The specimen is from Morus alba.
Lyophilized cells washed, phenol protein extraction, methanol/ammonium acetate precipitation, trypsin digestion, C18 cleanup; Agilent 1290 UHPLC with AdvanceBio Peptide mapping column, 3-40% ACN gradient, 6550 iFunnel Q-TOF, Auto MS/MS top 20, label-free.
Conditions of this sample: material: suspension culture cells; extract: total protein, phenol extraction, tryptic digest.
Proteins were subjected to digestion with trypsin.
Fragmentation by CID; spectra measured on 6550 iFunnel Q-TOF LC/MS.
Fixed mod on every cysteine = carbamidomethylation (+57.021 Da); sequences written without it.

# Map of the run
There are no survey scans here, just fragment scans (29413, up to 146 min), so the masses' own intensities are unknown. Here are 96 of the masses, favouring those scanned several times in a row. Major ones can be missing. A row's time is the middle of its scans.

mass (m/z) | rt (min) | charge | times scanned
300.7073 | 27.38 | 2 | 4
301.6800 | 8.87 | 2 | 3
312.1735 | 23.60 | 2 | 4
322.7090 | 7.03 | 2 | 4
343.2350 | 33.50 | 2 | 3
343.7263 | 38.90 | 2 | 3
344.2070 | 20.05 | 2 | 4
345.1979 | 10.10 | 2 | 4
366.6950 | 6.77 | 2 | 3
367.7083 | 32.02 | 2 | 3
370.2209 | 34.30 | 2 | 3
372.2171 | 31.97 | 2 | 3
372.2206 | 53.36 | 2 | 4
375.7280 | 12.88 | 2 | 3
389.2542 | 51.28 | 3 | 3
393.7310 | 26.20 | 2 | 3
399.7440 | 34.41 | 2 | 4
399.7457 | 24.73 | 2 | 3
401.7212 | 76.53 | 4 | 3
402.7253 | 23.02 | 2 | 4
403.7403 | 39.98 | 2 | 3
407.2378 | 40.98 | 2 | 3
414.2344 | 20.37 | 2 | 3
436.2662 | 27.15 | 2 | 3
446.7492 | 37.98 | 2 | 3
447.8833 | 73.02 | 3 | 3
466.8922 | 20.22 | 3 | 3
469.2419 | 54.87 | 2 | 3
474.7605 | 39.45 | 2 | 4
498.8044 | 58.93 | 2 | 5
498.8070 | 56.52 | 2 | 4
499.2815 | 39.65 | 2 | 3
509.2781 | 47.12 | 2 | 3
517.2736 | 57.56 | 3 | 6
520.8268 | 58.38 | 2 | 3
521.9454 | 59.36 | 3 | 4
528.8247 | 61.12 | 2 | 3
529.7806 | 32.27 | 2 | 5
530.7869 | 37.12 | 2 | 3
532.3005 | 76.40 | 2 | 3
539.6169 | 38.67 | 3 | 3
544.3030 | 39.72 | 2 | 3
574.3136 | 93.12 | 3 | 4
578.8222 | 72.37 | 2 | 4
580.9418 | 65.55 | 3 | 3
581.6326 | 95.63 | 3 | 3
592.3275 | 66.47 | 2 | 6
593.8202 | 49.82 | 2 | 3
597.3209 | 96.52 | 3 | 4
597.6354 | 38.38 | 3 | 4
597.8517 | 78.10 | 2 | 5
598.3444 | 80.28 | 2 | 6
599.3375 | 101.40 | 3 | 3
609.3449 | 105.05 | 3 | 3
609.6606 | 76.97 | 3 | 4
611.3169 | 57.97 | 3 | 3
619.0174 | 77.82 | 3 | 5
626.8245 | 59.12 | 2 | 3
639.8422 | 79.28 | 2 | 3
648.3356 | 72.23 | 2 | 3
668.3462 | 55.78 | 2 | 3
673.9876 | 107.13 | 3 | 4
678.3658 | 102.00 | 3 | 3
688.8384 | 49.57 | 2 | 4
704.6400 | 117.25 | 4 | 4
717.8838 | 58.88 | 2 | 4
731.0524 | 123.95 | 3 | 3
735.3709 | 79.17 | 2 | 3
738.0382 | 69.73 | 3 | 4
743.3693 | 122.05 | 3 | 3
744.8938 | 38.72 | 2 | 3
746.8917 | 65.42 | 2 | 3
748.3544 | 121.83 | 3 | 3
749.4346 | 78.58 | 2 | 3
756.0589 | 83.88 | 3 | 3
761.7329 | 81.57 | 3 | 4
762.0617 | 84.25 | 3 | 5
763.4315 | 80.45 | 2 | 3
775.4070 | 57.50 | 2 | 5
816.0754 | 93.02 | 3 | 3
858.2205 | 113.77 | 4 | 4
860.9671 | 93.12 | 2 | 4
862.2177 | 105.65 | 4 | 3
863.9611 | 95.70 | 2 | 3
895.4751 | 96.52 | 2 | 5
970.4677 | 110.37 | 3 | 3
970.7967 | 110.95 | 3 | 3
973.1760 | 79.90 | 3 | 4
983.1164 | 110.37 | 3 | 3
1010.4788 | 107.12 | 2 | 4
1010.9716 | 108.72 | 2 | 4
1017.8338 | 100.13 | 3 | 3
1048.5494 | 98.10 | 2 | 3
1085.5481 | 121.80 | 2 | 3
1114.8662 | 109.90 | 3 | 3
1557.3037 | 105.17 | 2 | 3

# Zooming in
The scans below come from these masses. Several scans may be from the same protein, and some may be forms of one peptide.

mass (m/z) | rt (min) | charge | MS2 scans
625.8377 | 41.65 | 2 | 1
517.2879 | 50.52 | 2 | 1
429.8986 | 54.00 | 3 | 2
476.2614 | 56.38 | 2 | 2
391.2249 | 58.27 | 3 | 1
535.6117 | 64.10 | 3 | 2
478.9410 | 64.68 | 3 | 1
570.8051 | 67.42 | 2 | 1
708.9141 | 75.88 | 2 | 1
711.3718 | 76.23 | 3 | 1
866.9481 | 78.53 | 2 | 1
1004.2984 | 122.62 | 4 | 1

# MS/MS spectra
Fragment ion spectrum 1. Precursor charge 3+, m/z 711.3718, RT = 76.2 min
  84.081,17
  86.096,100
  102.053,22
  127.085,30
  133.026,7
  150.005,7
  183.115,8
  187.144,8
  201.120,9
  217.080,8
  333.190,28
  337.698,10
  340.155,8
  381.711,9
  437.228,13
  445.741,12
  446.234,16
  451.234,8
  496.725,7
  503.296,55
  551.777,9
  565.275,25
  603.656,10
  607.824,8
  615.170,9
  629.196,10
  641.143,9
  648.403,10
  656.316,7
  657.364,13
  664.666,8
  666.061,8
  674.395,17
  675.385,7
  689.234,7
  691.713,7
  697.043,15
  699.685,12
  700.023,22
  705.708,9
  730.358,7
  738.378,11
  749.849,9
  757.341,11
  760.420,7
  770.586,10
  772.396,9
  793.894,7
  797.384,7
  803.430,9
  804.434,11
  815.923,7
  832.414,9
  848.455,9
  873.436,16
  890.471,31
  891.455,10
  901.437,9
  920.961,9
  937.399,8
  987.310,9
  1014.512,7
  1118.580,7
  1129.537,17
Best hit: YTHSLGLELDLSEK(+43.01)GLGTR
How sure: 90%
From: Glutaredoxin-dependent peroxiredoxin (L484_001936, W9SEV0, Morus notabilis)
Peak annotations: 333.19 -> y3, 503.30 -> y5, 674.40 -> y6, 337.70 -> y6²⁺, 803.43 -> y7, 890.47 -> y8, 445.74 -> y8²⁺, 1118.58 -> y10, 772.40 -> b7, 901.44 -> b8, 1014.51 -> b9, 1129.54 -> b10, 565.28 -> b10²⁺, 657.36 -> y6-NH3, 873.44 -> y8-NH3, 437.23 -> y8-NH3²⁺, 607.82 -> y11-NH3²⁺, 891.46 -> b16-H2O²⁺, 705.71 -> precursor-NH3³⁺, 217.08 -> internal SE, 86.10 -> imm L/I, 102.05 -> imm E

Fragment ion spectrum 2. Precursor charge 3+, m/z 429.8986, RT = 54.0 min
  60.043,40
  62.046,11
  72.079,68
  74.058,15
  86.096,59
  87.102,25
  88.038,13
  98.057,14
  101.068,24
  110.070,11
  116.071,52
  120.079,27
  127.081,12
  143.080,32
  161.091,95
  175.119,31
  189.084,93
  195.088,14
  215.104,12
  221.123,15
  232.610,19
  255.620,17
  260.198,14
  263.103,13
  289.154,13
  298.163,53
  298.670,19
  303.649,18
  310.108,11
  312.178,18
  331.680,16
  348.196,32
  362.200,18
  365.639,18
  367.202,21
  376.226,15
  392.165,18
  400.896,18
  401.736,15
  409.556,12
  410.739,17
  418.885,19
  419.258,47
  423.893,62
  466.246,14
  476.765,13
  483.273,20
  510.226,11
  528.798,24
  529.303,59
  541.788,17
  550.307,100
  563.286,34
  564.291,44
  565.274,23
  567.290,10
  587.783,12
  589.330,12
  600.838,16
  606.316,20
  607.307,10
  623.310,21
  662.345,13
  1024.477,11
Best hit: STFDQLLK(+43.01)HR
How sure: 90%
From: Endochitinase 1 (L484_014360, W9RW85, Morus notabilis)
Peak annotations: 175.12 -> y1, 312.18 -> y2, 483.27 -> y3, 419.26 -> y6²⁺, 476.77 -> y7²⁺, 550.31 -> y8²⁺, 367.20 -> y8³⁺, 600.84 -> y9²⁺, 189.08 -> b2, 466.25 -> y3-NH3, 410.74 -> y6-NH3²⁺, 541.79 -> y8-NH3²⁺, 161.09 -> a2, 423.89 -> precursor-H2O³⁺, 60.04 -> imm S, 86.10 -> imm L/I, 110.07 -> imm H, 120.08 -> imm F

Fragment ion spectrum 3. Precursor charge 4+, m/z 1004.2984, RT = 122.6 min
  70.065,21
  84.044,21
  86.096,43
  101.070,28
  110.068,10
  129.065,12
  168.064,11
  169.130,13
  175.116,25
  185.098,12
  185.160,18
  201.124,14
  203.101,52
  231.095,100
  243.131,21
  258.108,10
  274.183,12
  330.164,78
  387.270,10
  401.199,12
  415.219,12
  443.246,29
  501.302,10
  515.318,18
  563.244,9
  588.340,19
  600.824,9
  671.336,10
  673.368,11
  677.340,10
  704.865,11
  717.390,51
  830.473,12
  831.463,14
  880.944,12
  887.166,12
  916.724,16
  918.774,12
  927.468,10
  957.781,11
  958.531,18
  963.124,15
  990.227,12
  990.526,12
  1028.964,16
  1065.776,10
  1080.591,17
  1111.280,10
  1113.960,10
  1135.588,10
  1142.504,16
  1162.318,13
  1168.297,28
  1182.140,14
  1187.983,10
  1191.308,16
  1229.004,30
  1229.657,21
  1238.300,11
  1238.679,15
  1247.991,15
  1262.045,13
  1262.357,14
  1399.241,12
Best hit: TEVLAYVSQVHNVVLPLGLVDHDTLTLEQIESNIVR
How sure: 90%
From: chorismate synthase (L484_013413, W9RAG6, Morus notabilis)
Peak annotations: 175.12 -> y1, 274.18 -> y2, 387.27 -> y3, 501.30 -> y4, 588.34 -> y5, 717.39 -> y6, 830.47 -> y7, 958.53 -> y8, 600.82 -> y10²⁺, 1191.31 -> y32³⁺, 1229.00 -> y33³⁺, 1262.05 -> y34³⁺, 231.10 -> b2, 330.16 -> b3, 443.25 -> b4, 677.34 -> b6, 671.34 -> b12²⁺, 1229.66 -> y22-NH3²⁺, 1399.24 -> b26-NH3²⁺, 203.10 -> a2, 243.13 -> internal LE, 258.11 -> internal EQ, 70.07 -> imm P, 84.04 -> imm E-H2O, 86.10 -> imm L/I, 101.07 -> imm Q, 110.07 -> imm H

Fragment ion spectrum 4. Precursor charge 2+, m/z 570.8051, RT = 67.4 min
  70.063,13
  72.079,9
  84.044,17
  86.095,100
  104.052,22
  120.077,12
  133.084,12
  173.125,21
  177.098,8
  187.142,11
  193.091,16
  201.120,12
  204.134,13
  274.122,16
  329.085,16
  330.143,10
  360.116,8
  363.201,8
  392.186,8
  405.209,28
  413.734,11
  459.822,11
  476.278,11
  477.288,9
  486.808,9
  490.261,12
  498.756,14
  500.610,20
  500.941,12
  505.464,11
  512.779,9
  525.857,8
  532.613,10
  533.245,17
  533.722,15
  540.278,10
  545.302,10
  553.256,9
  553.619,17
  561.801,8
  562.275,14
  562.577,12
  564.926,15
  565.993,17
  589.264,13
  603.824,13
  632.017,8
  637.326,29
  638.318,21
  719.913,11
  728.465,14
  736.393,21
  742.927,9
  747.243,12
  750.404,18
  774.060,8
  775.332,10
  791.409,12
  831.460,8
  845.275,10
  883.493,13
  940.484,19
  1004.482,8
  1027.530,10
Best hit: LSGFVFVSER
How sure: 99%
From: Protein TolB (L484_023906, W9RDL6, Morus notabilis)
Peak annotations: 490.26 -> y4, 637.33 -> y5, 736.39 -> y6, 940.48 -> y8, 1027.53 -> y9, 201.12 -> b2, 405.21 -> b4, 750.40 -> b7, 173.13 -> a2, 561.80 -> precursor-H2O²⁺, 72.08 -> imm V, 84.04 -> imm E-H2O, 86.10 -> imm L/I, 120.08 -> imm F

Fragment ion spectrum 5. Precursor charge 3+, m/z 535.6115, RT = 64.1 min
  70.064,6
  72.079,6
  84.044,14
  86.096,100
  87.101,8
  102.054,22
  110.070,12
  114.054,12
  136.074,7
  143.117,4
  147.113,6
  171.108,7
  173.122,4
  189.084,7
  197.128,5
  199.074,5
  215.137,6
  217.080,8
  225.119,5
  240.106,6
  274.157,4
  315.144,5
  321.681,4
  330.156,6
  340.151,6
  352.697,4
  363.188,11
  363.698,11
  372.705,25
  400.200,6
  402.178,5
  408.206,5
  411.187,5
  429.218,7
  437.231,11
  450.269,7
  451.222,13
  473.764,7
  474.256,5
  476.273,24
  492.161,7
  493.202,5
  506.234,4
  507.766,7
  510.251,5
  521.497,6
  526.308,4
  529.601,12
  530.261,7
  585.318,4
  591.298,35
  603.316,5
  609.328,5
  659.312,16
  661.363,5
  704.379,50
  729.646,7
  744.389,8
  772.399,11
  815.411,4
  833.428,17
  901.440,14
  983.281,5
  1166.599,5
Relative to scan 1, the neutral mass is about 527.28 Da lighter. Shared peaks include scan 1's b7 and b8. Moved by the same mass: scan 1's y6 to 147.11 (y1 here), y8 to 363.19 (y3 here), y10 to 591.30 (y5 here).
Best hit: YTHSLGLELDLSEK
How sure: 99%
From: Glutaredoxin-dependent peroxiredoxin (L484_001936, W9SEV0, Morus notabilis)
Peak annotations: 147.11 -> y1, 363.19 -> y3, 476.27 -> y4, 591.30 -> y5, 704.38 -> y6, 352.70 -> y6²⁺, 833.43 -> y7, 473.76 -> y8²⁺, 402.18 -> b3, 659.31 -> b6, 330.16 -> b6²⁺, 772.40 -> b7, 901.44 -> b8, 451.22 -> b8²⁺, 507.77 -> b9²⁺, 815.41 -> y7-H2O, 408.21 -> y7-H2O²⁺, 529.60 -> precursor-H2O³⁺, 217.08 -> internal SE, 84.04 -> imm E-H2O, 86.10 -> imm L/I, 102.05 -> imm E, 110.07 -> imm H, 136.07 -> imm Y, 87.10 -> imm L/I isotope

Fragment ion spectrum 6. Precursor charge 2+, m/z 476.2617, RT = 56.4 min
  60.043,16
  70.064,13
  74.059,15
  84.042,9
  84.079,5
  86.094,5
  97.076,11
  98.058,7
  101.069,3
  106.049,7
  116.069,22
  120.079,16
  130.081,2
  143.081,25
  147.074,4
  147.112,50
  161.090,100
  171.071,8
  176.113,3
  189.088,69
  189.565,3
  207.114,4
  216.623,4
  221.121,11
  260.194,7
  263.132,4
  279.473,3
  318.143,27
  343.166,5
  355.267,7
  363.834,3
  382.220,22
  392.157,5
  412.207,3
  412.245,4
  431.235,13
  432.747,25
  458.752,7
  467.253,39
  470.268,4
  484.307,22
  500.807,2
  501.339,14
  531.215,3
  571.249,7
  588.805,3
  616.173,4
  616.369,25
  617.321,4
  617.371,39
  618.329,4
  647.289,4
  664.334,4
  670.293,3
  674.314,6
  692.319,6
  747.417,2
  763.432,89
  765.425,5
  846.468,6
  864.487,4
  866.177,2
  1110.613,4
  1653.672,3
Relative to scan 2, the neutral mass is about 336.17 Da lighter. Shared peaks include that scan's b2. Shifted by that mass, divided by the ion's charge: that scan's y3 to 147.11 (y1 here), y8²⁺ to 382.22 (y6²⁺ here), y9²⁺ to 432.75 (y7²⁺ here).
Best hit: STFDQLLK
How sure: 99%
From: Endochitinase 1 (L484_014360, W9RW85, Morus notabilis)
Peak annotations: 147.11 -> y1, 260.19 -> y2, 501.34 -> y4, 616.37 -> y5, 763.43 -> y6, 382.22 -> y6²⁺, 864.49 -> y7, 432.75 -> y7²⁺, 189.09 -> b2, 692.32 -> b6, 355.27 -> y3-H2O, 484.31 -> y4-NH3, 846.47 -> y7-H2O, 318.14 -> b3-H2O, 674.31 -> b6-H2O, 60.04 -> a1, 161.09 -> a2, 467.25 -> precursor-H2O²⁺, 74.06 -> imm T, 84.08 -> imm K-NH3, 86.09 -> imm L/I, 101.07 -> imm Q, 120.08 -> imm F

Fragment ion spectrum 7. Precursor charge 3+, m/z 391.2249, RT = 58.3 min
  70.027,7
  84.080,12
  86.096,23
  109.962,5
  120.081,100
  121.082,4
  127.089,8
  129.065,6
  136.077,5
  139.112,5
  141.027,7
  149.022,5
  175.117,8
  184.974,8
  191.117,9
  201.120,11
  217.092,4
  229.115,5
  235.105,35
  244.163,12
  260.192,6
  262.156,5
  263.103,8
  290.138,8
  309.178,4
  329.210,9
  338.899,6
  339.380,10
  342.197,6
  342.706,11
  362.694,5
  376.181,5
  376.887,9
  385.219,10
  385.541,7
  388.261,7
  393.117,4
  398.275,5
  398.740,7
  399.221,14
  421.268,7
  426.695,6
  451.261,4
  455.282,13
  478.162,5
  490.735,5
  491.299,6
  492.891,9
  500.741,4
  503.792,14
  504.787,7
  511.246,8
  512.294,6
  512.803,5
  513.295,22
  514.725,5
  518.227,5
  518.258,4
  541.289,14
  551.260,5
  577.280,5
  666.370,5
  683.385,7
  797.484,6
Best hit: FDILK(+43.01)IHSR
How sure: 90%
From: 26S protease regulatory subunit 8-A-like protein (L484_025637, W9RJE4, Morus notabilis)
Peak annotations: 175.12 -> y1, 512.29 -> y4, 683.39 -> y5, 342.20 -> y5²⁺, 398.74 -> y6²⁺, 455.28 -> y7²⁺, 512.80 -> y8²⁺, 263.10 -> b2, 376.18 -> b3, 666.37 -> y5-NH3, 503.79 -> y8-H2O²⁺, 235.11 -> a2, 385.22 -> precursor-H2O³⁺, 385.54 -> precursor-NH3³⁺, 201.12 -> internal DI-CO, 229.12 -> internal DI, 398.28 -> internal ILK(+43.01), 86.10 -> imm L/I, 120.08 -> imm F, 121.08 -> imm F isotope

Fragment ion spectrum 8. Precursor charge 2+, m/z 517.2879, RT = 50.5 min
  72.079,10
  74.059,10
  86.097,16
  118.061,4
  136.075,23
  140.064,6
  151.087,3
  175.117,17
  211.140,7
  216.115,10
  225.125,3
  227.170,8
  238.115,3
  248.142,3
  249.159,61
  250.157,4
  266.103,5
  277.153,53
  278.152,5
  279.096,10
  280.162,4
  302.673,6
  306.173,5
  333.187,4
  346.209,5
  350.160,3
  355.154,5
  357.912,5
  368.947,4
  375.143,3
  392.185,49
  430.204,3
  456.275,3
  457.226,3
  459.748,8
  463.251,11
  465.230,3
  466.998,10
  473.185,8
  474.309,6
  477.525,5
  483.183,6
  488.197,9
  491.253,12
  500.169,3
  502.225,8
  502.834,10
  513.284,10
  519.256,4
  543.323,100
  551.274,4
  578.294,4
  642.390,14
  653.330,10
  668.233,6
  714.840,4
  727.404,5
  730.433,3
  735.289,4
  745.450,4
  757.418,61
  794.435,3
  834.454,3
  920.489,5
Best hit: LYDVPLSAR
How sure: 99%
From: Monothiol glutaredoxin-S15 (L484_005131, W9QF66, Morus notabilis)
Peak annotations: 175.12 -> y1, 333.19 -> y3, 543.32 -> y5, 642.39 -> y6, 757.42 -> y7, 920.49 -> y8, 277.15 -> b2, 392.19 -> b3, 491.25 -> b4, 249.16 -> a2, 463.25 -> a4, 279.10 -> internal YD, 72.08 -> imm V, 86.10 -> imm L/I, 136.08 -> imm Y

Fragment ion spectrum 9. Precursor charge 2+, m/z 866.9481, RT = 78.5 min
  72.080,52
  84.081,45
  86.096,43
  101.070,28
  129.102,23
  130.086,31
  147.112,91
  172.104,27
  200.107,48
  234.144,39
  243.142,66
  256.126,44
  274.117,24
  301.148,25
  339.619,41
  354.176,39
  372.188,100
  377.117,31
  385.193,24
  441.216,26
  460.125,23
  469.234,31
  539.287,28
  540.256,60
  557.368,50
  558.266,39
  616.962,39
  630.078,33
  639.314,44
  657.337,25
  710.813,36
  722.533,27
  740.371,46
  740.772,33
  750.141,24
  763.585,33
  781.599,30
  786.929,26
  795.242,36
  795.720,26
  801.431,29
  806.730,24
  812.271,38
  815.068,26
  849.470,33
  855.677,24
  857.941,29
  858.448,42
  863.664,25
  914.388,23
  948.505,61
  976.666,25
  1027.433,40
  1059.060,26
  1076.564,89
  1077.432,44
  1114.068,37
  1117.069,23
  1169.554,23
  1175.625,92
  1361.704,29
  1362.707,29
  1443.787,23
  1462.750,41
Best hit: AAGATWVQFDEPTLVK
How sure: 99%
From: 5-methyltetrahydropteroyltriglutamate--homocysteine S-methyltransferase (L484_009365, W9R640, Morus notabilis)
Peak annotations: 147.11 -> y1, 557.37 -> y5, 801.43 -> y7, 948.51 -> y8, 1076.56 -> y9, 1175.63 -> y10, 1361.70 -> y11, 1462.75 -> y12, 200.11 -> b3, 372.19 -> b5, 558.27 -> b6, 657.34 -> b7, 129.10 -> y1-H2O, 130.09 -> y1-NH3, 354.18 -> b5-H2O, 540.26 -> b6-H2O, 639.31 -> b7-H2O, 857.94 -> precursor-H2O²⁺, 858.45 -> precursor-NH3²⁺, 301.15 -> internal AGAT, 72.08 -> imm V, 84.08 -> imm K-NH3, 86.10 -> imm L/I, 101.07 -> imm Q, 1362.71 -> y11 isotope

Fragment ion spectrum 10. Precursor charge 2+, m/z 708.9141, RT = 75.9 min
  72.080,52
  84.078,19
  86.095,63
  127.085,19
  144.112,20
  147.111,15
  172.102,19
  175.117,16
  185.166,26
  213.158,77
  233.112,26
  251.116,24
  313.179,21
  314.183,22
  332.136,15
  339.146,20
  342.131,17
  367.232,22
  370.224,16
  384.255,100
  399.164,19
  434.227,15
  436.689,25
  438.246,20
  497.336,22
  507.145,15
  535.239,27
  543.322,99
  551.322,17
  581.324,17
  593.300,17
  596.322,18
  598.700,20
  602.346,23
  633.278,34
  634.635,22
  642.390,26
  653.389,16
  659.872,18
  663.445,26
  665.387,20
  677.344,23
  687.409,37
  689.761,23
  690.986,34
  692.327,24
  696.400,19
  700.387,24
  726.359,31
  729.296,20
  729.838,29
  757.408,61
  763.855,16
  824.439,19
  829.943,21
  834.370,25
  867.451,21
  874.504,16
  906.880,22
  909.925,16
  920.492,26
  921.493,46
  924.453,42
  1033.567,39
Compared with scan 8, the neutral mass is about 383.25 Da heavier. The peaks in common include scan 8's y1, y5, y6, y7 and y8. Shifted by that mass: scan 8's b4 to 874.50 (b7 here).
Best hit: VLK(+43.01)LYDVPLSAR
How sure: 90%
From: Monothiol glutaredoxin-S15 (L484_005131, W9QF66, Morus notabilis)
Peak annotations: 175.12 -> y1, 543.32 -> y5, 642.39 -> y6, 757.41 -> y7, 920.49 -> y8, 1033.57 -> y9, 213.16 -> b2, 384.26 -> b3, 497.34 -> b4, 874.50 -> b7, 313.18 -> y6-NH3²⁺, 367.23 -> b3-NH3, 185.17 -> a2, 700.39 -> precursor-NH3²⁺, 72.08 -> imm V, 86.10 -> imm L/I

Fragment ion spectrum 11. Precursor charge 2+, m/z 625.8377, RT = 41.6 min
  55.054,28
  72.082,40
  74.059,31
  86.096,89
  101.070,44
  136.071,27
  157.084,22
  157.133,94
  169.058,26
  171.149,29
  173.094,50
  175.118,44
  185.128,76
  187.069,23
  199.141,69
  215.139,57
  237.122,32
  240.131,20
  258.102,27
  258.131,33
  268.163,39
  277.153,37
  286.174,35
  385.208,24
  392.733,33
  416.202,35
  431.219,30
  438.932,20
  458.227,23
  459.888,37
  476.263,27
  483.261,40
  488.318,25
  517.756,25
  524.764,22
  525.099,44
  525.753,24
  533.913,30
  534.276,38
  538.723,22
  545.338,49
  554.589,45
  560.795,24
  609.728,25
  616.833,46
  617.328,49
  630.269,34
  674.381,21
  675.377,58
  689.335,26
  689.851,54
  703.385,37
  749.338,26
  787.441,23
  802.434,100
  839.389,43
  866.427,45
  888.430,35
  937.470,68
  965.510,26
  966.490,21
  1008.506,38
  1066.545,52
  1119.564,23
Best hit: IATYQEGVTIR
How sure: 99%
From: Glucosidase 2 subunit beta (L484_005066, W9RVQ3, Morus notabilis)
Peak annotations: 175.12 -> y1, 488.32 -> y4, 545.34 -> y5, 674.38 -> y6, 802.43 -> y7, 965.51 -> y8, 483.26 -> y8²⁺, 1066.55 -> y9, 185.13 -> b2, 286.17 -> b3, 1119.56 -> y10-H2O, 268.16 -> b3-H2O, 157.13 -> a2, 616.83 -> precursor-H2O²⁺, 617.33 -> precursor-NH3²⁺, 72.08 -> imm V, 74.06 -> imm T, 86.10 -> imm L/I, 101.07 -> imm Q

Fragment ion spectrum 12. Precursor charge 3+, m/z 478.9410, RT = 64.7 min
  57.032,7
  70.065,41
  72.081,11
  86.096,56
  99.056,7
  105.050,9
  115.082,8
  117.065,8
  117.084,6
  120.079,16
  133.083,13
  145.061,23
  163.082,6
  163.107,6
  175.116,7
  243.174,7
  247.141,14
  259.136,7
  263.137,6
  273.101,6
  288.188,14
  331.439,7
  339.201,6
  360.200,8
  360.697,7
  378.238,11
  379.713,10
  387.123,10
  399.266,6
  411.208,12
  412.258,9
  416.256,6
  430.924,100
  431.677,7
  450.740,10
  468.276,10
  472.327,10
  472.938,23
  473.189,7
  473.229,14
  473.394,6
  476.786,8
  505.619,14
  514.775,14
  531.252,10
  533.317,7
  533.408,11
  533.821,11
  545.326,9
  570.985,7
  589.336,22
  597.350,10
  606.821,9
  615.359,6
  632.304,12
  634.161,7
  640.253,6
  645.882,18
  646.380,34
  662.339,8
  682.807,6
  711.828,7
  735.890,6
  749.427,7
Best hit: GSPQLETLHIALR
How sure: 99%
From: Protein TolB (L484_023906, W9RDL6, Morus notabilis)
Peak annotations: 175.12 -> y1, 472.33 -> y4, 412.26 -> y7²⁺, 476.79 -> y8²⁺, 533.32 -> y9²⁺, 597.35 -> y10²⁺, 645.88 -> y11²⁺, 430.92 -> y11³⁺, 145.06 -> b2, 468.28 -> y8-NH3²⁺, 117.07 -> a2, 472.94 -> precursor-H2O³⁺, 339.20 -> internal PQL, 70.07 -> imm P, 86.10 -> imm L/I

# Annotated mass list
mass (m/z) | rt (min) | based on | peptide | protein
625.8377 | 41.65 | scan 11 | IATYQEGVTIR | Glucosidase 2 subunit beta (W9RVQ3)
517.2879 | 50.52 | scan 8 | LYDVPLSAR | Monothiol glutaredoxin-S15 (W9QF66)
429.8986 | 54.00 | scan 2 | STFDQLLK(+43.01)HR | Endochitinase 1 (W9RW85)
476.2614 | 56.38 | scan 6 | STFDQLLK | Endochitinase 1 (W9RW85)
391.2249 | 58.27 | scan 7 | FDILK(+43.01)IHSR | 26S protease regulatory subunit 8-A-like protein (W9RJE4)
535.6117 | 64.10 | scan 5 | YTHSLGLELDLSEK | Glutaredoxin-dependent peroxiredoxin (W9SEV0)
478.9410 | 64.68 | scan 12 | GSPQLETLHIALR | Protein TolB (W9RDL6)
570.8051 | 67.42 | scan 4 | LSGFVFVSER | Protein TolB (W9RDL6)
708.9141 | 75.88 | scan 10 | VLK(+43.01)LYDVPLSAR | Monothiol glutaredoxin-S15 (W9QF66)
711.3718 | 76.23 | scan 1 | YTHSLGLELDLSEK(+43.01)GLGTR | Glutaredoxin-dependent peroxiredoxin (W9SEV0)
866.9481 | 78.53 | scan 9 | AAGATWVQFDEPTLVK | 5-methyltetrahydropteroyltriglutamate--homocysteine S-methyltransferase (W9R640)
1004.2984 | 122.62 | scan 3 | TEVLAYVSQVHNVVLPLGLVDHDTLTLEQIESNIVR | chorismate synthase (W9RAG6)

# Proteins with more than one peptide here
- Scans 1 and 5: 2 peptides of Glutaredoxin-dependent peroxiredoxin (L484_001936, W9SEV0, Morus notabilis). These scans cover residues 108-126 of its 162 residues.
- Scans 2 and 6: 2 peptides of Endochitinase 1 (L484_014360, W9RW85, Morus notabilis). These scans cover residues 84-93 of its 325 residues.
- Scans 4 and 12: 2 peptides of Protein TolB (L484_023906, W9RDL6, Morus notabilis). These scans cover residues 84-106 of its 744 residues.
- Scans 8 and 10: 2 peptides of Monothiol glutaredoxin-S15 (L484_005131, W9QF66, Morus notabilis). These scans cover residues 97-108 of its 201 residues.